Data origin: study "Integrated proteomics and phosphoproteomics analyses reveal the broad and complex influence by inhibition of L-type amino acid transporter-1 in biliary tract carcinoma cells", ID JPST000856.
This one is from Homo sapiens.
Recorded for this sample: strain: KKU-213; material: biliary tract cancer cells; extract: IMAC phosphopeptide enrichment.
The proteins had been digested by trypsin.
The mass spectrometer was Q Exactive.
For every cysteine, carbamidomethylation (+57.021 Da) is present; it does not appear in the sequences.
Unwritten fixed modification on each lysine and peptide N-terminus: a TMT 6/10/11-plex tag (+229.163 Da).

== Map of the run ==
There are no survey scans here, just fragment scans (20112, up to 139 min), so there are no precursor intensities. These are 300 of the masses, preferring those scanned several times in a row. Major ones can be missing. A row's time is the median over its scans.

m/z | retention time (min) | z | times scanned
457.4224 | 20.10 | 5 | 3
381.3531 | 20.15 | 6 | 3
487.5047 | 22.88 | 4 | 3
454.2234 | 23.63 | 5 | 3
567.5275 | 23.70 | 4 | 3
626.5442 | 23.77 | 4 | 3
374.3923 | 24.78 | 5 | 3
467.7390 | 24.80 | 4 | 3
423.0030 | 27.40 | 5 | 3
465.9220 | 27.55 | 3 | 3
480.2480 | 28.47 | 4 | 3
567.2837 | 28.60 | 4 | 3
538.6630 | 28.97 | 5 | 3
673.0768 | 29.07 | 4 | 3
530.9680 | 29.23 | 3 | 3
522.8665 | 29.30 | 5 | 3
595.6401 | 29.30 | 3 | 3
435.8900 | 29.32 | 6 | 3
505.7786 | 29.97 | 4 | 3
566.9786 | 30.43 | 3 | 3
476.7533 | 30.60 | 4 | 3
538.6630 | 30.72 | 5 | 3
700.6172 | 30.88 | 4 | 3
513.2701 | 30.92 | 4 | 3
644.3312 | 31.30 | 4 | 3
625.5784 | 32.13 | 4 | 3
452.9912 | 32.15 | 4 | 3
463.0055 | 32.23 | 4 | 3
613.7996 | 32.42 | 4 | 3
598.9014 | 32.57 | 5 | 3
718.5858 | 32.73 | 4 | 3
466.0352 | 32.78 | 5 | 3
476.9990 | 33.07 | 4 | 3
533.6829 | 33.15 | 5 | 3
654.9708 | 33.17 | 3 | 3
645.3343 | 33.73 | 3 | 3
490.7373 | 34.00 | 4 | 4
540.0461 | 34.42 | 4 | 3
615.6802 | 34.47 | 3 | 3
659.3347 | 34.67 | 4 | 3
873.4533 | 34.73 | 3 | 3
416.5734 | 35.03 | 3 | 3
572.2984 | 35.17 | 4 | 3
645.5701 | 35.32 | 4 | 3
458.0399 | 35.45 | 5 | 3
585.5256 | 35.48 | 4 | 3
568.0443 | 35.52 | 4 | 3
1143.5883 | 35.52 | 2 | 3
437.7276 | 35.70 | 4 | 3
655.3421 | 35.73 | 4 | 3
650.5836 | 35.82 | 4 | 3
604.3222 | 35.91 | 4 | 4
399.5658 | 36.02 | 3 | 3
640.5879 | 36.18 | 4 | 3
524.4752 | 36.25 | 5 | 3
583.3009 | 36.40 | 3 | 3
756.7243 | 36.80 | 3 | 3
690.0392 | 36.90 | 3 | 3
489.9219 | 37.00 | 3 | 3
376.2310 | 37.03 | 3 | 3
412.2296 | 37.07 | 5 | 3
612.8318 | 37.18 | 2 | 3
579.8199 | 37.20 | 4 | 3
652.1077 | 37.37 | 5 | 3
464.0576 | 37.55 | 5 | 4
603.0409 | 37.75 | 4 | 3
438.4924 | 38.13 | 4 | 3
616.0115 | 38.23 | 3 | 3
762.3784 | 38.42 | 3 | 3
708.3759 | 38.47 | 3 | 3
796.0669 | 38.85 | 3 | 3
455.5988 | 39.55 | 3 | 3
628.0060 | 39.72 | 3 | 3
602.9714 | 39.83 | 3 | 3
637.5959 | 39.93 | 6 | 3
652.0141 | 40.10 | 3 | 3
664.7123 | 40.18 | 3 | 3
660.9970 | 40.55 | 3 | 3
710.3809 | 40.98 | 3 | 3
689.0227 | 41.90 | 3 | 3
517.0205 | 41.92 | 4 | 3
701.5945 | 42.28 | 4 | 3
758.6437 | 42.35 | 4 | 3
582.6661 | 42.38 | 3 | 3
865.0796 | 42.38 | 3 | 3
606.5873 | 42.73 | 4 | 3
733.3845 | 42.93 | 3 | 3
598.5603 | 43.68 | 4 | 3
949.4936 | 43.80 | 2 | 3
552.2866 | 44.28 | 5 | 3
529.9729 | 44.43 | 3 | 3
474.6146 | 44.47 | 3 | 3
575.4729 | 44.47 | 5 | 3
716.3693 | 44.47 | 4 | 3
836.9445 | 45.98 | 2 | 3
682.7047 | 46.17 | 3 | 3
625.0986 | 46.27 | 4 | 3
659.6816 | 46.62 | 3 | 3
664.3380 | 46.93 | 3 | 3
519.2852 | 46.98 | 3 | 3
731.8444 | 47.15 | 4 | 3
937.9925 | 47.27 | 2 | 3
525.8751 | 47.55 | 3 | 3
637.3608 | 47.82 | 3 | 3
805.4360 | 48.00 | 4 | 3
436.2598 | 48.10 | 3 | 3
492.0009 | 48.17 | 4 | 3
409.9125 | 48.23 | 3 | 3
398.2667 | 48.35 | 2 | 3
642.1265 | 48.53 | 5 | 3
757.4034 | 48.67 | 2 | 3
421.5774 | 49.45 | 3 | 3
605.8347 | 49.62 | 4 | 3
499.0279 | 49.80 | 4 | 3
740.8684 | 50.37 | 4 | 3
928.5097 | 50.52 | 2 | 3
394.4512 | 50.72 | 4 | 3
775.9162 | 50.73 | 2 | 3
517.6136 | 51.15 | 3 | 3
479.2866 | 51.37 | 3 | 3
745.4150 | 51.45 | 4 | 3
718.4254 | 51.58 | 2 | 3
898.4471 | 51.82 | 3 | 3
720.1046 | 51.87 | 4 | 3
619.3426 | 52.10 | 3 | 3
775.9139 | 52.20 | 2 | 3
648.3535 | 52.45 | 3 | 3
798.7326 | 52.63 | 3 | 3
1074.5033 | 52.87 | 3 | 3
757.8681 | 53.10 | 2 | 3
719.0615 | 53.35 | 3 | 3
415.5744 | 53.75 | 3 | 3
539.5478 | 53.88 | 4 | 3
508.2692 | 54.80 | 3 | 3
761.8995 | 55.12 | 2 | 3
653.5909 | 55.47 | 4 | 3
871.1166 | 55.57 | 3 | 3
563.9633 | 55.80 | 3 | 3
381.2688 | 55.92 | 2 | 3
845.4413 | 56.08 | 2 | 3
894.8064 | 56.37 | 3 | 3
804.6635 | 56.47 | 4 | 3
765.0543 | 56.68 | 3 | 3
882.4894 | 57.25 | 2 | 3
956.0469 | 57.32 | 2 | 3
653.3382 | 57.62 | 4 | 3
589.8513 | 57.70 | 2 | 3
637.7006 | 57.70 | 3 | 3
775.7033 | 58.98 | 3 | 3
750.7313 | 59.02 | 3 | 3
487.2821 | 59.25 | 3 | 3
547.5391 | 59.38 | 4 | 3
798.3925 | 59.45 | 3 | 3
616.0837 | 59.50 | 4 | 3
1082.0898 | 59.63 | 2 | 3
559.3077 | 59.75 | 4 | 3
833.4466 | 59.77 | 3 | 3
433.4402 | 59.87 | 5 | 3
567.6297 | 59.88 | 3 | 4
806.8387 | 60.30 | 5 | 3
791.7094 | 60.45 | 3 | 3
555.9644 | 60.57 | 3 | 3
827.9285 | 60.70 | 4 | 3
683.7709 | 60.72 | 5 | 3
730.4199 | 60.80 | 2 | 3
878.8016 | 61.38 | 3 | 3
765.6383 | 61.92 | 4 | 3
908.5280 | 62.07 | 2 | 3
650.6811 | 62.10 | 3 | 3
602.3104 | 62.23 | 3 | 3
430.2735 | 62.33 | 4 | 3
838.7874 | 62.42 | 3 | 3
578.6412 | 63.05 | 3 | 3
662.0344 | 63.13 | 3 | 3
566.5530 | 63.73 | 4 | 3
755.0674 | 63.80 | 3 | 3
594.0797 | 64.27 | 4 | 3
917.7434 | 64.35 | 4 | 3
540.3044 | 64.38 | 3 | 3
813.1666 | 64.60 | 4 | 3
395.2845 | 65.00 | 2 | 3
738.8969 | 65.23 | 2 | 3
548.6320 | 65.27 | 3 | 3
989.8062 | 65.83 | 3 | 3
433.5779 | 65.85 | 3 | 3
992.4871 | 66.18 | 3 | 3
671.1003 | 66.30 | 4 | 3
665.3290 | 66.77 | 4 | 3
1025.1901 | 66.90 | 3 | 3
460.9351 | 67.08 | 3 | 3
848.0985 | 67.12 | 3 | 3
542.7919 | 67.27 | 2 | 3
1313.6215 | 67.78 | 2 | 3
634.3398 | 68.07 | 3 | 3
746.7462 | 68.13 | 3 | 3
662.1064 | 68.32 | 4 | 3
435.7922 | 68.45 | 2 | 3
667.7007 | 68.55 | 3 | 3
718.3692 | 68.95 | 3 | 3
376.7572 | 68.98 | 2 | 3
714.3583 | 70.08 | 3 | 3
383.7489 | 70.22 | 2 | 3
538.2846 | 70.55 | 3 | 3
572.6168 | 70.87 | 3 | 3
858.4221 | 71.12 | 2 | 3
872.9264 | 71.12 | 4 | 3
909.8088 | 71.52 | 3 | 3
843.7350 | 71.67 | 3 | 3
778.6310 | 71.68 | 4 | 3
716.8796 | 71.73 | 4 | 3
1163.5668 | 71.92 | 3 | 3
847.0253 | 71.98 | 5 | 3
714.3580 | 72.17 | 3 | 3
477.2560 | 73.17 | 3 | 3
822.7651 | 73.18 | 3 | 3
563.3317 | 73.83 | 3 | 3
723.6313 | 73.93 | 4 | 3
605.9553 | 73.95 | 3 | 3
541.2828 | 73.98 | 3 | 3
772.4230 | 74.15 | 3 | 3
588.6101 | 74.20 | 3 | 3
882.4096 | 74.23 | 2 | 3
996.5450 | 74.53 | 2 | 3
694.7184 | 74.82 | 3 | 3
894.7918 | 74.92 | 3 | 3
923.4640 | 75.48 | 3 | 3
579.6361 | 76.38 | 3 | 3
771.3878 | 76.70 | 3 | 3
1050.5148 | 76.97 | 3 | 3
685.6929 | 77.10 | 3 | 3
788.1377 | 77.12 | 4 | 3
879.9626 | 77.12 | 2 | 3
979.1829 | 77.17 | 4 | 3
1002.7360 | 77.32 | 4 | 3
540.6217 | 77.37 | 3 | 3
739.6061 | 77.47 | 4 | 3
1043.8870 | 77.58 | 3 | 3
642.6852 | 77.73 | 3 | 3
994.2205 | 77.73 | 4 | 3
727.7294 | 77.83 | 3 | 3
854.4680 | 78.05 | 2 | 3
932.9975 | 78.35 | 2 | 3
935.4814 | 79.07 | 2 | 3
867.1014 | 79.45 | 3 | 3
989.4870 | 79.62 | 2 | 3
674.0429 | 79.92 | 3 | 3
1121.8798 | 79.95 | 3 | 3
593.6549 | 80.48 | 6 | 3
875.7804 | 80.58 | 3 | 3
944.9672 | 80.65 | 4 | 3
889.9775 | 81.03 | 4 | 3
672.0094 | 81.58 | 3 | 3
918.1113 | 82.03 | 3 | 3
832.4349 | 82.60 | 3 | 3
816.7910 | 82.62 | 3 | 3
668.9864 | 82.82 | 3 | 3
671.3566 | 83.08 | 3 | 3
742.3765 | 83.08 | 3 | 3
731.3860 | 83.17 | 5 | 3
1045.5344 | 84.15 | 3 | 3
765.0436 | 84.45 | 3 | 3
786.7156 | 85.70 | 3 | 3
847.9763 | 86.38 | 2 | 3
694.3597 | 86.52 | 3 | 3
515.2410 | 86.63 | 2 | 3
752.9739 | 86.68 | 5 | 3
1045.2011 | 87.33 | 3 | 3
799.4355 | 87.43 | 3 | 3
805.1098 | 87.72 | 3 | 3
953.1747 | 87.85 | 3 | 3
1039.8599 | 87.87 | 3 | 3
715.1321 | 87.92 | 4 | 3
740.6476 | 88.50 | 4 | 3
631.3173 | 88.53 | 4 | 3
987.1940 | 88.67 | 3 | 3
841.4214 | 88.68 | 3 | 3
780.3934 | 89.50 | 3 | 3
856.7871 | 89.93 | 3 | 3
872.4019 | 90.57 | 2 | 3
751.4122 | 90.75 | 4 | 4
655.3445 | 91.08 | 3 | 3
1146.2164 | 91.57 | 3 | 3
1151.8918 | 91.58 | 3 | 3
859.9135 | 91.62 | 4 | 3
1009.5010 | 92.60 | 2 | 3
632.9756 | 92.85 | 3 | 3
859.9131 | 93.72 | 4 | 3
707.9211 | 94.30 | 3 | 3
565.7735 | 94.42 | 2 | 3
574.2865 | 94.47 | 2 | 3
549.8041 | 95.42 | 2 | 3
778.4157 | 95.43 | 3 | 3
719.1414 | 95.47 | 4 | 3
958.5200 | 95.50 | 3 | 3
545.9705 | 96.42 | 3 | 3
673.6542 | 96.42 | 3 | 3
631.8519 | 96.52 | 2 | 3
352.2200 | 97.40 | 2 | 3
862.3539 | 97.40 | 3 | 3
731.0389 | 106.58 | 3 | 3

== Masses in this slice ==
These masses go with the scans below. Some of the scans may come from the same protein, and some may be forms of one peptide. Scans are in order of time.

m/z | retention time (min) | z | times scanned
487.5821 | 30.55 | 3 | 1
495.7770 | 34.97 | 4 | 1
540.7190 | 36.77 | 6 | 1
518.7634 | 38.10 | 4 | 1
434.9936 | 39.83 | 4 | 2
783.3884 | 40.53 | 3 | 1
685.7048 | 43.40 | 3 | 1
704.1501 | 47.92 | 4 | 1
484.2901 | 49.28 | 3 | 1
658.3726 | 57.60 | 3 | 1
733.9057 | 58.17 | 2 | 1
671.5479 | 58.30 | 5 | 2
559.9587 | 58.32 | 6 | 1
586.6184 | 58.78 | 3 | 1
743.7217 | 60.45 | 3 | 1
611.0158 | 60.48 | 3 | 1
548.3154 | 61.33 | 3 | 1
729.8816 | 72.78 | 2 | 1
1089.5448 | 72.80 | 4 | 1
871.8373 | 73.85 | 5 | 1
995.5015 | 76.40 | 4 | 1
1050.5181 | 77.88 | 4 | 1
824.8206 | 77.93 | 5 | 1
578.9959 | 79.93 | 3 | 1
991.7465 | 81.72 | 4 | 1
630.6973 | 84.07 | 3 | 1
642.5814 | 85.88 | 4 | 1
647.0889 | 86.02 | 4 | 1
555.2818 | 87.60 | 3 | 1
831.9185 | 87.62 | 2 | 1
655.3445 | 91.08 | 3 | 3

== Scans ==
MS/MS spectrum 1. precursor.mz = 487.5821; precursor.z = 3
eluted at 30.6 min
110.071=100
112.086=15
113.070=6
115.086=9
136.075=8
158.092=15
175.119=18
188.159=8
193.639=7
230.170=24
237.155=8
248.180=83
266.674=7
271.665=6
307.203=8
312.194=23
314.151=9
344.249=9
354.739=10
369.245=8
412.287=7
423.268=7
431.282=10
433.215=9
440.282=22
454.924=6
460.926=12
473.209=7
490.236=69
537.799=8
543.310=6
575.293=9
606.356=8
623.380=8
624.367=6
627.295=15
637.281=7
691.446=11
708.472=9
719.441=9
Proposed sequence: RAPS(ph)IHGGSGGR
Certainty: near certain, 99%
Other possibilities: n/a
Source protein: Keratin, type I cytoskeletal 19 (KRT19, P08727) (or a close relative)
Marked peaks:
ion	m/z
H immonium	110.071
R-NH3 immonium	112.086
y1-NH3	158.092
y1	175.119
b1(2+)	193.639
cleaved tag	230.170
b4-H3PO4(2+)	312.194
y7(2+)	314.151
y5	433.215
b2-NH3	440.282
prec-H3PO4(3+)	454.924
y6-NH3	473.209
y6	490.236
b9-H3PO4(2+)	537.799
b4-H3PO4	623.380
y7	627.295

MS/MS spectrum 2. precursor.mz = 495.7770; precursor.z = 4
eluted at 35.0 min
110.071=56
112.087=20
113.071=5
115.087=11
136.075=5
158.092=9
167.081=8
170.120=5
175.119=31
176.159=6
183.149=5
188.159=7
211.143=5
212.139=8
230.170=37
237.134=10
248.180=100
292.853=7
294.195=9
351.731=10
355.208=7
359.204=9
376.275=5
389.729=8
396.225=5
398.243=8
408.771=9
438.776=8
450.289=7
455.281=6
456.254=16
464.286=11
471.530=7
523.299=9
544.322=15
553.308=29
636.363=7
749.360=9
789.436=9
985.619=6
Proposed sequence: SRRPS(ph)PLAPRPPPSR
Certainty: toss-up, 60%
Other possibilities: S(ph)RRPSPLAPRPPPSR [long shot, 30%]
The fragments leave the site open.
Source protein: Histone-lysine N-methyltransferase 2B (KMT2B, Q9UMN6)
Marked peaks (first sequence):
ion	m/z
R-NH3 immonium	112.087
y1-NH3	158.092
y1	175.119
cleaved tag	230.170
y6(2+)	355.208
y3	359.204
b5-H3PO4(2+)	398.243
y4	456.254
y10(2+)	544.322
y5	553.308
y7-NH3	789.436

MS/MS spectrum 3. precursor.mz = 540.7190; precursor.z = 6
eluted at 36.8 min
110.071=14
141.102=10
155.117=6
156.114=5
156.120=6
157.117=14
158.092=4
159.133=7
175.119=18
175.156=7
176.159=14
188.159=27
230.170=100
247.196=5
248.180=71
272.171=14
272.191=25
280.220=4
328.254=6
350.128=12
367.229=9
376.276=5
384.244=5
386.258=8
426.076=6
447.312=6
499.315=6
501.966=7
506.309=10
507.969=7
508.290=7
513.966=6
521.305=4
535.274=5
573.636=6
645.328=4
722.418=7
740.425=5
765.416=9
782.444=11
Proposed sequence: no peptide assigned

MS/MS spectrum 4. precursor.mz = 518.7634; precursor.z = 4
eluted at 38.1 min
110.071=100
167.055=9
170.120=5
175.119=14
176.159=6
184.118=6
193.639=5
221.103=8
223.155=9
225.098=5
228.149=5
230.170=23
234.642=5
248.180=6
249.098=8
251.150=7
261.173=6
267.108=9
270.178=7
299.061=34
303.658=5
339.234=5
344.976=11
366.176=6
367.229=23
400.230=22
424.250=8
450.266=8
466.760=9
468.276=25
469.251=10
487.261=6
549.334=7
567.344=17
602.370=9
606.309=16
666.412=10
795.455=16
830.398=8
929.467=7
Proposed sequence: HTVVEHLVSHHS(ph)PQR
Certainty: near certain, 98%
Other possibilities: n/a
Source protein: Zinc finger protein 362 (ZNF362, Q5T0B9)
Marked peaks:
ion	m/z
H immonium	110.071
y1	175.119
b1(2+)	184.118
internal-HL-CO	223.155
internal-SH	225.098
cleaved tag	230.170
b2(2+)	234.642
internal-EH-H2O	249.098
internal-HL	251.150
internal-EH	267.108
y5-H3PO4(2+)	303.658
a1	339.234
internal-VEH	366.176
b1	367.229
y3	400.230
b2-H2O	450.266
b6(2+)	466.760
b2	468.276
y4-H3PO4	469.251
b3-H2O	549.334
b3	567.344
y5-H3PO4	606.309
b4	666.412
b5	795.455
y7-H3PO4	830.398
y8-H3PO4	929.467

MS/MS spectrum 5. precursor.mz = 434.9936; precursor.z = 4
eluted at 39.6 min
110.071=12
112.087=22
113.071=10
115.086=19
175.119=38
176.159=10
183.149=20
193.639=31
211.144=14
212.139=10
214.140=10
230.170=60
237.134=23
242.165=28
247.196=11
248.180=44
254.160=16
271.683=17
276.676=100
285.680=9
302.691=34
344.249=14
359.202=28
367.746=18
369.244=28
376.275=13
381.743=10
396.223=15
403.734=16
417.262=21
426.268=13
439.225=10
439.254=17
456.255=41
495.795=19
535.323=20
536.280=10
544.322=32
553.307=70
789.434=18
Proposed sequence: RPS(ph)PLAPRPPPSR
Certainty: near certain, 99%
Other possibilities: n/a
Source protein: Histone-lysine N-methyltransferase 2B (KMT2B, Q9UMN6)
Marked peaks:
ion	m/z
R-NH3 immonium	112.087
y1	175.119
internal-PL-CO	183.149
b1(2+)	193.639
internal-PL	211.144
cleaved tag	230.170
b2(2+)	242.165
internal-PR	254.160
b3-H3PO4(2+)	276.676
y3	359.202
b5-H3PO4(2+)	381.743
y7(2+)	403.734
b6-H3PO4(2+)	417.262
y4-NH3	439.225
y8(2+)	439.254
y4	456.255
y9(2+)	495.795
y5-NH3	536.280
y10(2+)	544.322
y5	553.307
y7-NH3	789.434

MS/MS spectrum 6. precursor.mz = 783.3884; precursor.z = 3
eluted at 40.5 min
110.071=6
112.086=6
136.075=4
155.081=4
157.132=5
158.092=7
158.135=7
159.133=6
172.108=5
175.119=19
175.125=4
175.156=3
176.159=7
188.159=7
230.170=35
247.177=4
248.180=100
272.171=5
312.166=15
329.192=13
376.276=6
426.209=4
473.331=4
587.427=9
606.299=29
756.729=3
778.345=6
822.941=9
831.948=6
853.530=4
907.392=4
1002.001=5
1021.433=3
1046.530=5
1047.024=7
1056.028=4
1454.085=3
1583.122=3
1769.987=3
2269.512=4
Proposed sequence: no peptide assigned

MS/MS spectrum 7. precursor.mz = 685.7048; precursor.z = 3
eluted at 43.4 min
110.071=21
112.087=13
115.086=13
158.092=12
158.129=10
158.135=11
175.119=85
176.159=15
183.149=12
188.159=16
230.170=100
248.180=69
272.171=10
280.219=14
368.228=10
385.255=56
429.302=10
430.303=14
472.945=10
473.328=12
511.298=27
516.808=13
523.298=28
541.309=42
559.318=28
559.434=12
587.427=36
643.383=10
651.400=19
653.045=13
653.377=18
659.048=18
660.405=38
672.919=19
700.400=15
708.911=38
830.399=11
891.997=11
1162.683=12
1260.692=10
Proposed sequence: KPSSSSLRN(deam)S(ph)SPIR
Certainty: likely, 80%
Other possibilities: KPSSSSLRNSS(ph)PIR via the M+1 peak [long shot, 5%]; none of these [long shot, 15%]
Source protein: PR domain zinc finger protein 2 (PRDM2, Q13029)
Marked peaks (first sequence):
ion	m/z
R-NH3 immonium	112.087
y1-NH3	158.092
y1	175.119
cleaved tag	230.170
y3-NH3	368.228
y3	385.255
b6(2+)	516.808
y5-H3PO4	541.309
a1	559.434
b1	587.427
b8(2+)	651.400
prec-H3PO4(3+)	653.045
prec-H3PO4(3+) isotope	653.377
b9-NH3(2+)	700.400
b9(2+)	708.911

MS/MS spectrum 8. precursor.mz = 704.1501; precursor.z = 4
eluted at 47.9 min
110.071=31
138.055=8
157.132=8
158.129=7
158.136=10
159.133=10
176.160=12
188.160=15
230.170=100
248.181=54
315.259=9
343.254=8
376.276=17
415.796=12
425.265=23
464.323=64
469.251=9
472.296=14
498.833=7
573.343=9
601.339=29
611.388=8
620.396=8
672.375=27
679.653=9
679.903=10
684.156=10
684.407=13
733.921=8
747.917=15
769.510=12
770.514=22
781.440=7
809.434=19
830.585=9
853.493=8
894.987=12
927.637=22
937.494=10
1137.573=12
Proposed sequence: LEEAHQAEKPQS(ph)PPKK
Certainty: near certain, 99%
Other possibilities: n/a
Source protein: Protein Jumonji (JARID2, Q92833)
Marked peaks:
ion	m/z
H immonium	110.071
cleaved tag	230.170
a1	315.259
b1	343.254
y1	376.276
y3(2+)	415.796
y4(2+)	464.323
b6(2+)	469.251
b2	472.296
y5-H3PO4(2+)	498.833
a3	573.343
b3	601.339
y7-H3PO4(2+)	611.388
b4	672.375
prec-H3PO4(4+)	679.653
prec-H3PO4(4+) isotope	679.903
b9(2+)	747.917
a5	781.440
b5	809.434
y3	830.585
b12-H3PO4(2+)	894.987
y4	927.637
b6	937.494
b8	1137.573

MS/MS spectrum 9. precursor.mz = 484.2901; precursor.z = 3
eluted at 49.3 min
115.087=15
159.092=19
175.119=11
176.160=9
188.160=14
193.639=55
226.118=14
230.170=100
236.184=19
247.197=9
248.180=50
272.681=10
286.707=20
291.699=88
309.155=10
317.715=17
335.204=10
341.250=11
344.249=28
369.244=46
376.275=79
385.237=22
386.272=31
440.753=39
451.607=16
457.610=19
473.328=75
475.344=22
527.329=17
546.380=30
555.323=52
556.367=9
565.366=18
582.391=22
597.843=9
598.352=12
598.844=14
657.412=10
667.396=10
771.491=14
Proposed sequence: RLT(ph)PQAVK
Certainty: near certain, 99%
Other possibilities: n/a
Source protein: Eukaryotic translation initiation factor 2 subunit 1 (EIF2S1, P05198)
Marked peaks:
ion	m/z
b1(2+)	193.639
cleaved tag	230.170
b3-H3PO4(2+)	291.699
y1	376.275
b1	386.272
y2	475.344
y3	546.380
b3-H3PO4	582.391
y4-NH3	657.412
y5	771.491

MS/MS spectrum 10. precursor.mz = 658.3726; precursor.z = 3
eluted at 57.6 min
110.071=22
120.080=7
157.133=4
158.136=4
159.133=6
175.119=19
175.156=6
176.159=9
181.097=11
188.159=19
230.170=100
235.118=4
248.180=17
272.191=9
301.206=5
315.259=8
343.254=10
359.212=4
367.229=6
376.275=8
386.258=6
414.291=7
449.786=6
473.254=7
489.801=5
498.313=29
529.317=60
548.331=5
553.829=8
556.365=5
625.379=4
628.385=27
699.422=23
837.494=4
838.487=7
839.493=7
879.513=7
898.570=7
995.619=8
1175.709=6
Proposed sequence: LADVAPT(ph)PPKTPAR via the M+1 peak
Certainty: near certain, 99%
Other possibilities: n/a
Source protein: Histone-lysine N-methyltransferase 2B (KMT2B, Q9UMN6)
Marked peaks:
ion	m/z
y1	175.119
cleaved tag	230.170
a1	315.259
b1	343.254
b2	414.291
y6(2+)	449.786
y7-NH3(2+)	489.801
y7(2+)	498.313
b3	529.317
internal-PKT	556.365
prec-H3PO4(3+)	625.379
b4	628.385
b5	699.422
b7-H3PO4	879.513
y6	898.570
y7	995.619
y9-H3PO4	1175.709

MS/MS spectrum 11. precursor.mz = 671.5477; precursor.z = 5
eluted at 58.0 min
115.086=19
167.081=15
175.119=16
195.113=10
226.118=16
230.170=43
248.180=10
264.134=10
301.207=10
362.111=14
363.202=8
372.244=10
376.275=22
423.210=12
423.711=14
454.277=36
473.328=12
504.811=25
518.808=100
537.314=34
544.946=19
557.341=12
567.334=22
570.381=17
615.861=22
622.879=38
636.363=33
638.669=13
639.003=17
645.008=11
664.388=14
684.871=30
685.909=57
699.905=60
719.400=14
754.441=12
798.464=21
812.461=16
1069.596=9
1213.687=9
Proposed sequence: AATAARPPAPPPAPQPPS(ph)PTPS(ph)PPRPTLAR
Certainty: likely, 80%
Other possibilities: AATAARPPAPPPAPQPPSPT(ph)PS(ph)PPRPTLAR [long shot, 5%]; none of these [long shot, 15%]
The fragments leave the site open.
Source protein: Proline-rich AKT1 substrate 1 (AKT1S1, Q96B36)
Marked peaks (first sequence):
ion	m/z
y1	175.119
internal-PP	195.113
internal-PQ	226.118
cleaved tag	230.170
b1	301.207
internal-PPS(ph)	362.111
internal-PPAP	363.202
b2	372.244
y8(2+)	454.277
b9(2+)	518.808
y10-H3PO4(2+)	537.314
y5	557.341
b10(2+)	567.334
b11(2+)	615.861
y12-H3PO4(2+)	636.363
b12(2+)	664.388
b13(2+)	699.905
b6-NH3	754.441
b15(2+)	812.461
b11-NH3	1213.687

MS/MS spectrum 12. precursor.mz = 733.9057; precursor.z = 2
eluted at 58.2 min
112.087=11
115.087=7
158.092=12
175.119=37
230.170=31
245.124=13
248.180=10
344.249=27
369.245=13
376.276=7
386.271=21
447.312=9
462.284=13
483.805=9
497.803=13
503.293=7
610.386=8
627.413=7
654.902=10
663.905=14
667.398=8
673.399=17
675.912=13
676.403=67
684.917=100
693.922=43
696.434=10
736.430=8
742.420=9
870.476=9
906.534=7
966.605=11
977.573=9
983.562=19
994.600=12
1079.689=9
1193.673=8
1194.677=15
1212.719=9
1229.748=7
Proposed sequence: RIQS(ph)GLGALSR
Certainty: near certain, 99%
Other possibilities: n/a
Source protein: Caveolae-associated protein 3 (CAVIN3, Q969G5)
Marked peaks:
ion	m/z
R-NH3 immonium	112.087
y1-NH3	158.092
y1	175.119
cleaved tag	230.170
y2-NH3	245.124
b1	386.271
b7-H3PO4(2+)	462.284
b8-H3PO4(2+)	497.803
y5	503.293
b3-NH3	610.386
b3	627.413
y7	673.399
prec-H3PO4(2+)	684.917
b4-H3PO4	696.434
y8-H3PO4	742.420
y9-H3PO4	870.476
y10-H3PO4	983.562
b8-H3PO4	994.600

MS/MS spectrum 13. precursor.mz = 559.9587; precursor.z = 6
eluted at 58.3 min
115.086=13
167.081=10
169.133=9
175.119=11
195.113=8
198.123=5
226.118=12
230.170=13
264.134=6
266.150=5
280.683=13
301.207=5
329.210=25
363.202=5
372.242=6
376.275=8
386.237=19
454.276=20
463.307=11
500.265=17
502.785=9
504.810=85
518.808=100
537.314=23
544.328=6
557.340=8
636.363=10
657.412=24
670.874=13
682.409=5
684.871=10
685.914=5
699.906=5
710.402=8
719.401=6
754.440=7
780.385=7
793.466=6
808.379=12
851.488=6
Proposed sequence: AATAARPPAPPPAPQPPS(ph)PTPS(ph)PPRPTLAR via the M+1 peak
Certainty: likely, 75%
Other possibilities: AATAARPPAPPPAPQPPSPT(ph)PS(ph)PPRPTLAR via the M+1 peak [long shot, 10%]; none of these [long shot, 15%]
The fragments leave the site open.
Source protein: Proline-rich AKT1 substrate 1 (AKT1S1, Q96B36)
Marked peaks (first sequence):
ion	m/z
y1	175.119
internal-PP	195.113
internal-PQ-CO	198.123
internal-PQ	226.118
cleaved tag	230.170
internal-PPA	266.150
b1	301.207
internal-PPAP	363.202
b2	372.242
b6(2+)	386.237
y8(2+)	454.276
b9(2+)	518.808
y10-H3PO4(2+)	537.314
b4	544.328
y5	557.340
y12-H3PO4(2+)	636.363
b13(2+)	699.906
b6-NH3	754.440
y7-NH3	793.466
y14-H2O(2+)	808.379
b7-NH3	851.488

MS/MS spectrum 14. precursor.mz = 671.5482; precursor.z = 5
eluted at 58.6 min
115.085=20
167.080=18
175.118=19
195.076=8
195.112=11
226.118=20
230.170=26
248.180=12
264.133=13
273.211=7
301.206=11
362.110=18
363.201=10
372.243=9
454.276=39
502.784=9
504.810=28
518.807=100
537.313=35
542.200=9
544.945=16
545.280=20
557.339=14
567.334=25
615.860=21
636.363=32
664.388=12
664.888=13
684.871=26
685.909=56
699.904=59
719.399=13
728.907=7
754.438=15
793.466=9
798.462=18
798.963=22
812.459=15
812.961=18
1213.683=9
Proposed sequence: AATAARPPAPPPAPQPPS(ph)PTPS(ph)PPRPTLAR
Certainty: likely, 80%
Other possibilities: AATAARPPAPPPAPQPPSPT(ph)PS(ph)PPRPTLAR [long shot, 5%]; none of these [long shot, 15%]
The fragments leave the site open.
Source protein: Proline-rich AKT1 substrate 1 (AKT1S1, Q96B36)
Marked peaks (first sequence):
ion	m/z
y1	175.118
internal-PP	195.112
internal-PQ	226.118
cleaved tag	230.170
a1	273.211
b1	301.206
internal-PPS(ph)	362.110
internal-PPAP	363.201
b2	372.243
y8(2+)	454.276
b9(2+)	518.807
y10-H3PO4(2+)	537.313
y5	557.339
b10(2+)	567.334
b11(2+)	615.860
y12-H3PO4(2+)	636.363
b12(2+)	664.388
b12(2+) isotope	664.888
b13(2+)	699.904
b6-NH3	754.438
y7-NH3	793.466
b15(2+)	812.459
b15(2+) isotope	812.961
b11-NH3	1213.683

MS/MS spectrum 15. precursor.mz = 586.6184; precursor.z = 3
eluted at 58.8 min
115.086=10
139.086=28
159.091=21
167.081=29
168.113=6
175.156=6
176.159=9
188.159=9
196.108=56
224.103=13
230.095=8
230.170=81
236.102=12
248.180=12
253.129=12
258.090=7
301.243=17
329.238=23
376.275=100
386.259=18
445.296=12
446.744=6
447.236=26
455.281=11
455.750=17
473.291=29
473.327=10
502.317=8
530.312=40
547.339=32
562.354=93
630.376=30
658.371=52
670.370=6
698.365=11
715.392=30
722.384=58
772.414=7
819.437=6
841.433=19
Proposed sequence: VGSGQGGS(ph)PCWK
Certainty: near certain, 99%
Other possibilities: n/a
Source protein: Histone-lysine N-methyltransferase 2B (KMT2B, Q9UMN6)
Marked peaks:
ion	m/z
W immonium	159.091
internal-PC-CO	230.095
cleaved tag	230.170
internal-PC	258.090
a1	301.243
b1	329.238
y1	376.275
b2	386.259
a3	445.296
b3-H2O	455.281
b3	473.291
a4	502.317
b4	530.312
y2	562.354
a5	630.376
b5	658.371
b6-NH3	698.365
b6	715.392
y3	722.384
b7	772.414
y4	819.437
b8-H3PO4	841.433

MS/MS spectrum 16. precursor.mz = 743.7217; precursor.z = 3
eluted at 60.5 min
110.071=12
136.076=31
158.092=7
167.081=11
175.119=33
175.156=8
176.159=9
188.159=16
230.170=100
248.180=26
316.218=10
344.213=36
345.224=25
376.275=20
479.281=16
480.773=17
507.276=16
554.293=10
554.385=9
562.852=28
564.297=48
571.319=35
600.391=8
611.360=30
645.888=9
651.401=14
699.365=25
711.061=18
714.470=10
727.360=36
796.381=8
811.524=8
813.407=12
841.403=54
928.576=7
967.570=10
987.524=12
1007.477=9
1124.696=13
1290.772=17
Proposed sequence: NYGYNPS(ph)PVKPEGLR
Certainty: near certain, 99%
Other possibilities: n/a
Source protein: Histone-lysine N-methyltransferase SETDB1 (SETDB1, Q15047)
Marked peaks:
ion	m/z
Y immonium	136.076
y1-NH3	158.092
y1	175.119
cleaved tag	230.170
a1	316.218
b1	344.213
y3	345.224
a2	479.281
b2	507.276
y5-NH3	554.293
internal-PVK	554.385
y8(2+)	562.852
b3	564.297
y5	571.319
y10-H3PO4(2+)	645.888
a4	699.365
prec-H3PO4(3+)	711.061
b4	727.360
a5	813.407
b5	841.403
y6	928.576
b7-H3PO4	1007.477
y8	1124.696
y10-H3PO4	1290.772

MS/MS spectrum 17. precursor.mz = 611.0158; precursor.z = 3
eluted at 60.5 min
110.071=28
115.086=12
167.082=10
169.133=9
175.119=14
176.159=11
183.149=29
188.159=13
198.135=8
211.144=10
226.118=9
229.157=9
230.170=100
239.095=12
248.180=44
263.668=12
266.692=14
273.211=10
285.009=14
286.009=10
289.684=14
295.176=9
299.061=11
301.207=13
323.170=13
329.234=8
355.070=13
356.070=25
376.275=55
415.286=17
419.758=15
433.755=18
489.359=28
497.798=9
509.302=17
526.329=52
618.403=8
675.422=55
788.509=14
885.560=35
Proposed sequence: ARS(ph)PPQPLGELK
Certainty: near certain, 99%
Other possibilities: n/a
Source protein: Uncharacterized protein MISP3 (MISP3, Q96FF7)
Marked peaks:
ion	m/z
b2(2+)	229.157
cleaved tag	230.170
b3-H3PO4(2+)	263.668
a1	273.211
b1	301.207
internal-PPQ	323.170
y1	376.275
y2	489.359
b3-H3PO4	526.329
y3	618.403
y4	675.422
y5	788.509
y6	885.560

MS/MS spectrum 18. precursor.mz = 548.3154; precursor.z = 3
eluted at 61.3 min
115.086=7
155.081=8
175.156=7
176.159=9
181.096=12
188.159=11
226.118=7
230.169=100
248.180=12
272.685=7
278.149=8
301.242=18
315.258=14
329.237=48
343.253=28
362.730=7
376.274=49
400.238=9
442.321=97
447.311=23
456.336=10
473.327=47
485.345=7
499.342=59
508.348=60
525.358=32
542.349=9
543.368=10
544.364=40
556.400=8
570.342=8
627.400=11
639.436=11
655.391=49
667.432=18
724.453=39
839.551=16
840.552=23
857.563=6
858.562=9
Proposed sequence: VLPQGPPT(ph)PAK
Certainty: near certain, 99%
Other possibilities: n/a
Source protein: Codanin-1 (CDAN1, Q8IWY9)
Marked peaks:
ion	m/z
cleaved tag	230.169
y3(2+)	272.685
a1	301.242
b1	329.237
y5-H3PO4(2+)	362.730
y1	376.274
b2	442.321
y2	447.311
y3	544.364
y4-H3PO4	627.400
a4	639.436
b4	667.432
b5	724.453

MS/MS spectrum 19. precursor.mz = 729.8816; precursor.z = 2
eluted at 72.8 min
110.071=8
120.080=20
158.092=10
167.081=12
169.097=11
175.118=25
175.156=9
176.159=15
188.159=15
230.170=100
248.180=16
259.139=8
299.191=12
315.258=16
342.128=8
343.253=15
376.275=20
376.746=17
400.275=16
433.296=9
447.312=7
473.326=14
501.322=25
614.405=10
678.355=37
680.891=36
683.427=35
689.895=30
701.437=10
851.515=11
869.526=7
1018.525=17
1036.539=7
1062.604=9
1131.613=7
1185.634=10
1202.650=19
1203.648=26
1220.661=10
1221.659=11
Proposed sequence: LGTLS(ph)PAFSTR
Certainty: very likely, 95%
Other possibilities: n/a
Source protein: Staphylococcal nuclease domain-containing protein 1 (SND1, Q7KZF4)
Marked peaks:
ion	m/z
F immonium	120.080
y1-NH3	158.092
internal-PA	169.097
y1	175.118
cleaved tag	230.170
y2-NH3	259.139
a1	315.258
b1	343.253
b2	400.275
a3	473.326
b3	501.322
b4	614.405
y6	678.355
prec-H3PO4(2+)	680.891
b5-H3PO4	683.427
b7-H3PO4	851.515
y10-H3PO4	1018.525

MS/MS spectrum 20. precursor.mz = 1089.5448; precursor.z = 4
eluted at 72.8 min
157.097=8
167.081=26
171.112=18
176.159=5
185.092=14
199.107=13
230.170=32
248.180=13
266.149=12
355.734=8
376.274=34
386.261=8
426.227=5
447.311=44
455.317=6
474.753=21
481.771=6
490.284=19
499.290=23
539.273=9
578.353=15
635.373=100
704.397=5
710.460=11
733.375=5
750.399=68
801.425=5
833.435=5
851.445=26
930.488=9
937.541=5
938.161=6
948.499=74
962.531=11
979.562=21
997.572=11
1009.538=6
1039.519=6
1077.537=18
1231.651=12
Proposed sequence: RRVS(ph)GPDPKPGS(ph)NCSPAQSVLSEVPSVPTN(deam)GMAK
Certainty: very likely, 90%
Other possibilities: n/a
Source protein: Ubiquitin-like modifier-activating enzyme 1 (UBA1, P22314)
Marked peaks:
ion	m/z
internal-SP-CO	157.097
internal-SP-H2O	167.081
internal-PT-CO	171.112
internal-SP	185.092
internal-PT	199.107
cleaved tag	230.170
b4-H3PO4(2+)	355.734
y1	376.274
y6(2+)	426.227
y2	447.311
internal-PK	455.317
y7(2+)	474.753
b7-H3PO4(2+)	490.284
b7(2+)	539.273
y3	578.353
y4	635.373
b4-H3PO4	710.460
y5-NH3	733.375
y5	750.399
y6-H2O	833.435
y6	851.445
y7-H2O	930.488
y7	948.499
b7-H3PO4	979.562
b7	1077.537
y10	1231.651

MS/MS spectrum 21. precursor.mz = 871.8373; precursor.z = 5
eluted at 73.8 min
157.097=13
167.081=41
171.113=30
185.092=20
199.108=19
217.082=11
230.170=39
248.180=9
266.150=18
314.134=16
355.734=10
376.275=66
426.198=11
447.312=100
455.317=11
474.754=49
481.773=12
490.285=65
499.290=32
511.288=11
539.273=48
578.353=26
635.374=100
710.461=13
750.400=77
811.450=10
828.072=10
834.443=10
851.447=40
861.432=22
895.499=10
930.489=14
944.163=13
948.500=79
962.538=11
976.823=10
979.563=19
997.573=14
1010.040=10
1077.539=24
Same neutral mass as scan 20, in a different charge state. Shared peaks include scan 20's y1, y2, y3, y4, y5, y6, y7 and y7(2+).
Proposed sequence: RRVS(ph)GPDPKPGS(ph)NCSPAQSVLSEVPSVPTN(deam)GMAK
Certainty: very likely, 90%
Other possibilities: n/a
Source protein: Ubiquitin-like modifier-activating enzyme 1 (UBA1, P22314)
Marked peaks:
ion	m/z
internal-SP-CO	157.097
internal-SP-H2O	167.081
internal-PT-CO	171.113
internal-SP	185.092
internal-PT	199.108
internal-SE	217.082
cleaved tag	230.170
internal-PTN(deam)	314.134
b4-H3PO4(2+)	355.734
y1	376.275
y2	447.312
internal-PK	455.317
y7(2+)	474.754
b7-H3PO4(2+)	490.285
b9(3+)	511.288
b7(2+)	539.273
y3	578.353
y4	635.374
b4-H3PO4	710.461
y5	750.400
y6	851.447
y7-H2O	930.489
y7	948.500
b7-H3PO4	979.563
b7	1077.539

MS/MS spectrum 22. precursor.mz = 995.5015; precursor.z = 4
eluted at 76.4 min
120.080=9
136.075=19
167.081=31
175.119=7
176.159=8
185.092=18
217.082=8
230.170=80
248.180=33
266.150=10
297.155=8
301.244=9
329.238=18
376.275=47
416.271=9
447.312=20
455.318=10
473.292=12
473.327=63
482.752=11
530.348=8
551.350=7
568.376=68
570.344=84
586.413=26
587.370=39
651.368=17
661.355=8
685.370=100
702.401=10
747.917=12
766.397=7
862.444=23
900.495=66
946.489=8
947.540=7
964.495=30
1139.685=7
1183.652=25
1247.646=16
Proposed sequence: VSGPDPKPGSNCSPAQSVLS(ph)EVPSVPTN(deam)GM(ox)AK
Certainty: very likely, 90%
Other possibilities: n/a
Source protein: Ubiquitin-like modifier-activating enzyme 1 (UBA1, P22314)
Marked peaks:
ion	m/z
internal-SP-H2O	167.081
internal-SP	185.092
internal-TN(deam)	217.082
cleaved tag	230.170
internal-PAQ	297.155
a1	301.244
b1	329.238
y1	376.275
b2	416.271
y2	447.312
internal-PK	455.318
b3	473.292
y7(2+)	482.752
y3-CH4SO	530.348
b4	570.344
y4-CH4SO	587.370
y4	651.368
b5	685.370
y5-CH4SO	702.401
b11(2+)	747.917
y5	766.397
b13-H2O(2+)	862.444
y7-CH4SO	900.495
y7-H2O	946.489
y7	964.495
b7	1139.685
y10-CH4SO	1183.652
y10	1247.646

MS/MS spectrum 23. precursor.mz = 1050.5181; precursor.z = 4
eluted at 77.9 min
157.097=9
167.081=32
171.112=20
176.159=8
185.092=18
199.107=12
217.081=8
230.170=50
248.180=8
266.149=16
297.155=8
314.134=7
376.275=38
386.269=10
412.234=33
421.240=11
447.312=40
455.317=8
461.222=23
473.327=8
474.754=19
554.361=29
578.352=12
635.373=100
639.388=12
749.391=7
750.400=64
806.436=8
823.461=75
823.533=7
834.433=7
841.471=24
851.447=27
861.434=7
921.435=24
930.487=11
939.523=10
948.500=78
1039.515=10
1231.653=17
Relative to scan 20, the neutral mass is about 156.11 Da lighter. Recurring here: scan 20's y2, y3, y4, y5, y6, y7, y7(2+) and y10. Shifted by that mass, divided by the ion's charge: scan 20's b7 to 921.435 (b6 here), b7(2+) to 461.222 (b6(2+) here).
Proposed sequence: RVS(ph)GPDPKPGS(ph)NCSPAQSVLSEVPSVPTN(deam)GMAK
Certainty: very likely, 90%
Other possibilities: n/a
Source protein: Ubiquitin-like modifier-activating enzyme 1 (UBA1, P22314)
Marked peaks:
ion	m/z
internal-SP-CO	157.097
internal-SP-H2O	167.081
internal-PT-CO	171.112
internal-SP	185.092
internal-PT	199.107
internal-SE	217.081
cleaved tag	230.170
internal-PAQ	297.155
internal-PTN(deam)	314.134
y1	376.275
b1	386.269
b6-H3PO4(2+)	412.234
y2	447.312
internal-PK	455.317
b6(2+)	461.222
y7(2+)	474.754
b3-H3PO4	554.361
y3	578.352
y4	635.373
b8-H3PO4(2+)	639.388
y5	750.400
b6-H3PO4	823.461
y6	851.447
b6	921.435
y7-H2O	930.487
y7	948.500
y10	1231.653

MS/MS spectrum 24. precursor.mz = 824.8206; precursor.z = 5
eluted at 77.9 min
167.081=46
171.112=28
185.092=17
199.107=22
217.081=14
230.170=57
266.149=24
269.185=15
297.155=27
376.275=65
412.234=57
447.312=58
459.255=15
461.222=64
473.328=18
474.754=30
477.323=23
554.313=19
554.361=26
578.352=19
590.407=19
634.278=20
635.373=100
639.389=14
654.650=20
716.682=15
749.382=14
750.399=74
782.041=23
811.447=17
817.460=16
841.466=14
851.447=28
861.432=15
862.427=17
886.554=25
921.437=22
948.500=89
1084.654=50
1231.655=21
Proposed sequence: RVS(ph)GPDPKPGSNCSPAQSVLSEVPSVPTN(deam)GMAK via the M+1 peak
Certainty: very likely, 90%
Other possibilities: n/a
Source protein: Ubiquitin-like modifier-activating enzyme 1 (UBA1, P22314)
Marked peaks:
ion	m/z
internal-SP-H2O	167.081
internal-PT-CO	171.112
internal-SP	185.092
internal-PT	199.107
internal-SE	217.081
cleaved tag	230.170
internal-PAQ	297.155
y1	376.275
b6-H3PO4(2+)	412.234
y2	447.312
b8(3+)	459.255
b6(2+)	461.222
y7(2+)	474.754
b3-H3PO4	554.361
y3	578.352
y4	635.373
b8-H3PO4(2+)	639.389
y5	750.399
y6	851.447
b6	921.437
y7	948.500
y10	1231.655

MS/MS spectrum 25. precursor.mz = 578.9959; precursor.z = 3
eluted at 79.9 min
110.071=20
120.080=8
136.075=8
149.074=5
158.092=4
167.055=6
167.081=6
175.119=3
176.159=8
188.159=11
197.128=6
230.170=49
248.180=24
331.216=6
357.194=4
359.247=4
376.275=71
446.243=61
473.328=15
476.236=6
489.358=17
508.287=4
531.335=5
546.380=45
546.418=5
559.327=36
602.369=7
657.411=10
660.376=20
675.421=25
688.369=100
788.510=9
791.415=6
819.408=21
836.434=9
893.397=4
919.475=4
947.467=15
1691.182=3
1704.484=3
Proposed sequence: TDLEMQIEGLK
Certainty: near certain, 99%
Other possibilities: n/a
Source protein: Keratin, type I cytoskeletal 19 (KRT19, P08727) (or a close relative)
Marked peaks:
ion	m/z
cleaved tag	230.170
b1	331.216
y1-NH3	359.247
y1	376.275
b2	446.243
y2	489.358
a3	531.335
y3	546.380
b3	559.327
y4-H2O	657.411
a4	660.376
y4	675.421
b4	688.369
y5	788.510
a5	791.415
b5	819.408
a6	919.475
b6	947.467

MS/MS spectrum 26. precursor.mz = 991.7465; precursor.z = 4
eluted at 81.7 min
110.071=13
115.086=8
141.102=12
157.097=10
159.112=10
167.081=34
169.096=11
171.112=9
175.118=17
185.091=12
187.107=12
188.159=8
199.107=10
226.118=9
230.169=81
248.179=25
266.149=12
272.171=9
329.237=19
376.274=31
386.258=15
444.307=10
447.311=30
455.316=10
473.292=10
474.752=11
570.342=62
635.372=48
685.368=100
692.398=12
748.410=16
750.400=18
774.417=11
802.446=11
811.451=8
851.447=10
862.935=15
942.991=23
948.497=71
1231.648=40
Proposed sequence: VSGPDPKPGS(ph)NCSPAQSVLSEVPSVPTN(deam)GMAK via the M+1 peak
Certainty: very likely, 90%
Other possibilities: n/a
Source protein: Ubiquitin-like modifier-activating enzyme 1 (UBA1, P22314)
Marked peaks:
ion	m/z
internal-PA-CO	141.102
internal-SP-CO	157.097
internal-SV-CO	159.112
internal-SP-H2O	167.081
internal-PA	169.096
internal-PT-CO	171.112
internal-SP	185.091
internal-SV	187.107
internal-PT	199.107
cleaved tag	230.169
b1	329.237
y1	376.274
y2	447.311
internal-PK	455.316
b3	473.292
y7(2+)	474.752
b4	570.342
y4	635.372
b5	685.368
y5	750.400
y6	851.447
y7	948.497
y10	1231.648

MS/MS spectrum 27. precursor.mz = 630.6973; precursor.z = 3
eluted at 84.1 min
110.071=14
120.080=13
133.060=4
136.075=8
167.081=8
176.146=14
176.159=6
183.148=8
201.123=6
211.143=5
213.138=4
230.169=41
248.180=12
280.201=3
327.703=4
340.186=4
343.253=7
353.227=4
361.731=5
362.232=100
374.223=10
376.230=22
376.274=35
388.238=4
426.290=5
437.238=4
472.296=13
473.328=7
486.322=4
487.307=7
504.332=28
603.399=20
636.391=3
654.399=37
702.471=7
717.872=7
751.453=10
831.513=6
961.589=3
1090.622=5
Proposed sequence: IELS(ph)PPIEVVQK
Certainty: near certain, 99%
Other possibilities: n/a
Source protein: RE1-silencing transcription factor (REST, Q13127)
Marked peaks:
ion	m/z
cleaved tag	230.169
internal-PIE	340.186
b1	343.253
y1	376.274
internal-PPIE	437.238
b2	472.296
y2-H2O	486.322
y2-NH3	487.307
y2	504.332
y3	603.399
b4-H3PO4	654.399
y4	702.471
b5-H3PO4	751.453
y5	831.513
b7-H3PO4	961.589
b8-H3PO4	1090.622

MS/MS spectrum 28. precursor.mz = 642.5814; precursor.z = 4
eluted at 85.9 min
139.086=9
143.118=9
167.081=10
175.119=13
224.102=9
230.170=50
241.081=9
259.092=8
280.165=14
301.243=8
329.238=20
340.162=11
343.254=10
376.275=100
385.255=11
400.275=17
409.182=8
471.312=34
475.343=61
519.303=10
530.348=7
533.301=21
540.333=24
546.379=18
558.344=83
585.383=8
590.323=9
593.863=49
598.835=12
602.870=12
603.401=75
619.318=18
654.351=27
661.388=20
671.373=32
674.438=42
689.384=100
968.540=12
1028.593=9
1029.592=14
Proposed sequence: VAASMPLS(ph)PGGQMEEVAGAVK
Certainty: near certain, 99%
Other possibilities: n/a
Source protein: Histone-lysine N-methyltransferase 2B (KMT2B, Q9UMN6)
Marked peaks:
ion	m/z
cleaved tag	230.170
internal-EE-H2O	241.081
internal-EE	259.092
a1	301.243
b1	329.238
internal-PGGQ	340.162
y1	376.275
b2	400.275
b3	471.312
y2	475.343
a4	530.348
b4-H2O	540.333
y3	546.379
b4	558.344
y4	603.401
a5	661.388
b5-H2O	671.373
y5	674.438
b5	689.384
b8-H3PO4	968.540

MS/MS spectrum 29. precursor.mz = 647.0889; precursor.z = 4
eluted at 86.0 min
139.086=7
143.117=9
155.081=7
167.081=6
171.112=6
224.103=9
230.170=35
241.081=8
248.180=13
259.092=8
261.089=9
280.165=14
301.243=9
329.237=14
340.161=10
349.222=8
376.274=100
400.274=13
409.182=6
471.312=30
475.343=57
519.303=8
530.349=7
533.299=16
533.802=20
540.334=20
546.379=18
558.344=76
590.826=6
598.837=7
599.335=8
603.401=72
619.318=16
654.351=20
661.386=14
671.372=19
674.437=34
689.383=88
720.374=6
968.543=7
Proposed sequence: VAASMPLS(ph)PGGQM(ox)EEVAGAVK via the M+2 peak
Certainty: near certain, 98%
Other possibilities: n/a
Source protein: Histone-lysine N-methyltransferase 2B (KMT2B, Q9UMN6)
Marked peaks:
ion	m/z
internal-VA-CO	143.117
internal-PG	155.081
internal-VA	171.112
cleaved tag	230.170
internal-EE-H2O	241.081
internal-EE	259.092
a1	301.243
b1	329.237
internal-PGGQ	340.161
y1	376.274
b2	400.274
b3	471.312
y2	475.343
a4	530.349
b4-H2O	540.334
y3	546.379
b4	558.344
y4	603.401
a5	661.386
b5-H2O	671.372
y5	674.437
b5	689.383
b8-H3PO4	968.543

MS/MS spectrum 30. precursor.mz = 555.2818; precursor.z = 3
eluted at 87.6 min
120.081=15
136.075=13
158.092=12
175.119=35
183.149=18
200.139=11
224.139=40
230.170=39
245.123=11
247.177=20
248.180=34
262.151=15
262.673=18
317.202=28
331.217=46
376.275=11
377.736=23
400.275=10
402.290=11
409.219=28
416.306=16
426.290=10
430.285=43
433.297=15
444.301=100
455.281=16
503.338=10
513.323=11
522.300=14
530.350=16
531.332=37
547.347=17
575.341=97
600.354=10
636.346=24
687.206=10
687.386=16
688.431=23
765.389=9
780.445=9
Proposed sequence: SLTSS(ph)LENIFSR via the M+1 peak
Certainty: toss-up, 60%
Other possibilities: SLTS(ph)SLENIFSR via the M+1 peak [long shot, 35%]
The fragments leave the site open.
Source protein: TBC1 domain family member 4 (TBC1D4, O60343)
Marked peaks (first sequence):
ion	m/z
F immonium	120.081
y1-NH3	158.092
y1	175.119
cleaved tag	230.170
y2-NH3	245.123
y2	262.151
b1	317.202
a2	402.290
y3	409.219
b2	430.285
a3	503.338
b3-H2O	513.323
y4	522.300
b3	531.332
b4-H2O	600.354
y5	636.346
b5-H3PO4	687.386
y6	765.389

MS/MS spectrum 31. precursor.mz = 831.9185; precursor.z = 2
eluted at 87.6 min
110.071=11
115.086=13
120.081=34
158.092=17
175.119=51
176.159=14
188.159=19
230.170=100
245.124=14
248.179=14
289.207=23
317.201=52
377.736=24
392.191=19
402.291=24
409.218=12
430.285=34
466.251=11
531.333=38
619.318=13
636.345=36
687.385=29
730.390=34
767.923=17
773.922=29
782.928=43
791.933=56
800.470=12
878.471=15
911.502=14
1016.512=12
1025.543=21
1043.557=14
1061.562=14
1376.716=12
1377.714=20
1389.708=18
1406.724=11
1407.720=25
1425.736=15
Proposed sequence: SLTSS(ph)LENIFSR
Certainty: likely, 70%
Other possibilities: SLTS(ph)SLENIFSR [long shot, 25%]
The fragments leave the site open.
Source protein: TBC1 domain family member 4 (TBC1D4, O60343)
Marked peaks (first sequence):
ion	m/z
F immonium	120.081
y1-NH3	158.092
y1	175.119
cleaved tag	230.170
y2-NH3	245.124
a1	289.207
b1	317.201
y3-NH3	392.191
a2	402.291
y3	409.218
b2	430.285
b3	531.333
y5-NH3	619.318
y5	636.345
b5-H3PO4	687.385
prec-H3PO4(2+)	782.928
b6-H3PO4	800.470
y7	878.471
b8-H3PO4	1043.557

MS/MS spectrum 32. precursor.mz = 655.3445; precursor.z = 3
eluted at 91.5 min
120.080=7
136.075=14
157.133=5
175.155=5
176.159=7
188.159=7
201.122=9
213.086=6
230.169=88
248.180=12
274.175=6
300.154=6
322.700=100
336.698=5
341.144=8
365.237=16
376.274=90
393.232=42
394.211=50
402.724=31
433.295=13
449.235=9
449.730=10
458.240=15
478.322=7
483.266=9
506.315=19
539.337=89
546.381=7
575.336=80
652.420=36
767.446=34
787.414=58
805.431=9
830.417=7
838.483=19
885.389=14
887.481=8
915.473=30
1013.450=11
Proposed sequence: YIS(ph)PDQLADLYK
Certainty: near certain, 99%
Other possibilities: n/a
Source protein: Alpha-enolase (ENO1, P06733)
Marked peaks:
ion	m/z
Y immonium	136.075
internal-PD	213.086
cleaved tag	230.169
internal-LAD	300.154
internal-PDQ	341.144
a1	365.237
y1	376.274
b1	393.232
a2	478.322
b2	506.315
y2	539.337
b3-H3PO4	575.336
y3	652.420
y4	767.446
b5-H3PO4	787.414
y5	838.483
b5	885.389
b6-H3PO4	915.473
b6	1013.450

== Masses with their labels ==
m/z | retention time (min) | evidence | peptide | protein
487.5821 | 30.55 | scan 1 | RAPS(ph)IHGGSGGR | KRT19 (or a close relative)
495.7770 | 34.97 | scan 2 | SRRPS(ph)PLAPRPPPSR (site uncertain) | KMT2B
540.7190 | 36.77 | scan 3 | unlabelled | -
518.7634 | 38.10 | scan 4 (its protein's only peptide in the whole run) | HTVVEHLVSHHS(ph)PQR | ZNF362 (rests on one peptide)
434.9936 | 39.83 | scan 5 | RPS(ph)PLAPRPPPSR | KMT2B
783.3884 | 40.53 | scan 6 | unlabelled | -
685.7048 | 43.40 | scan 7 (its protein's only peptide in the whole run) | KPSSSSLRN(deam)S(ph)SPIR (modification uncertain) | PRDM2 (rests on one peptide)
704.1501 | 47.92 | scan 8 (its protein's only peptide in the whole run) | LEEAHQAEKPQS(ph)PPKK | JARID2 (rests on one peptide)
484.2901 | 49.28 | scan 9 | RLT(ph)PQAVK | EIF2S1
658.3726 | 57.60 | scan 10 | LADVAPT(ph)PPKTPAR via the M+1 peak | KMT2B
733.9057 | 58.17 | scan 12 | RIQS(ph)GLGALSR | CAVIN3
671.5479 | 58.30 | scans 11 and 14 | AATAARPPAPPPAPQPPS(ph)PTPS(ph)PPRPTLAR (site uncertain) | AKT1S1
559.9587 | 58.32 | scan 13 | AATAARPPAPPPAPQPPS(ph)PTPS(ph)PPRPTLAR via the M+1 peak (site uncertain) | AKT1S1
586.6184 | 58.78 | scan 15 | VGSGQGGS(ph)PCWK | KMT2B
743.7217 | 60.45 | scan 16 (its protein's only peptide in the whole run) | NYGYNPS(ph)PVKPEGLR | SETDB1 (rests on one peptide)
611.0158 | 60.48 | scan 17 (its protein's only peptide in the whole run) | ARS(ph)PPQPLGELK | MISP3 (rests on one peptide)
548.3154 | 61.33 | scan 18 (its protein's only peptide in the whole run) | VLPQGPPT(ph)PAK | CDAN1 (rests on one peptide)
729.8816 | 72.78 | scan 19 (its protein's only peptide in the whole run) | LGTLS(ph)PAFSTR | SND1 (rests on one peptide)
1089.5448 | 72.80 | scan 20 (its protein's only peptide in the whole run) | RRVS(ph)GPDPKPGS(ph)NCSPAQSVLSEVPSVPTN(deam)GMAK | UBA1 (rests on one peptide)
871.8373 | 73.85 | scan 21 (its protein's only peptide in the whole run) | RRVS(ph)GPDPKPGS(ph)NCSPAQSVLSEVPSVPTN(deam)GMAK | UBA1 (rests on one peptide)
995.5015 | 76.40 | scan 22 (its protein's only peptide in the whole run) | VSGPDPKPGSNCSPAQSVLS(ph)EVPSVPTN(deam)GM(ox)AK | UBA1 (rests on one peptide)
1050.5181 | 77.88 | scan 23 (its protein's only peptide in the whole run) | RVS(ph)GPDPKPGS(ph)NCSPAQSVLSEVPSVPTN(deam)GMAK | UBA1 (rests on one peptide)
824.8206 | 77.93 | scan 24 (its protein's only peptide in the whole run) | RVS(ph)GPDPKPGSNCSPAQSVLSEVPSVPTN(deam)GMAK via the M+1 peak | UBA1 (rests on one peptide)
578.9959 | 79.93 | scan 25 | TDLEMQIEGLK | KRT19 (or a close relative)
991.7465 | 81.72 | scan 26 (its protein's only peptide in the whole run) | VSGPDPKPGS(ph)NCSPAQSVLSEVPSVPTN(deam)GMAK via the M+1 peak | UBA1 (rests on one peptide)
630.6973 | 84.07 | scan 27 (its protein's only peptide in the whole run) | IELS(ph)PPIEVVQK | REST (rests on one peptide)
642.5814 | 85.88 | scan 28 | VAASMPLS(ph)PGGQMEEVAGAVK | KMT2B
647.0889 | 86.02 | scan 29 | VAASMPLS(ph)PGGQM(ox)EEVAGAVK via the M+2 peak | KMT2B
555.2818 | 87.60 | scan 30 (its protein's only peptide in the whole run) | SLTSS(ph)LENIFSR via the M+1 peak (site uncertain) | TBC1D4 (rests on one peptide)
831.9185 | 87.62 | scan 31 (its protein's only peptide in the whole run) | SLTSS(ph)LENIFSR (site uncertain) | TBC1D4 (rests on one peptide)
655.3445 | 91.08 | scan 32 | YIS(ph)PDQLADLYK | ENO1

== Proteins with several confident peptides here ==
- Scans 1 and 25: 2 peptides of Keratin, type I cytoskeletal 19 (KRT19, P08727). These scans cover residues 32-43 and 198-208 of its 400 residues. 1 of the peptides could also come from a close relative.
- Scans 2, 5, 10, 15, 28 and 29: 5 peptides of Histone-lysine N-methyltransferase 2B (KMT2B, Q9UMN6). These scans cover residues 166-179, 344-355, 814-834 and 1913-1927 of its 2715 residues.
- Scans 20, 21, 22, 23, 24 and 26: 3 peptides of Ubiquitin-like modifier-activating enzyme 1 (UBA1, P22314). These scans cover residues 10-43 of its 1058 residues.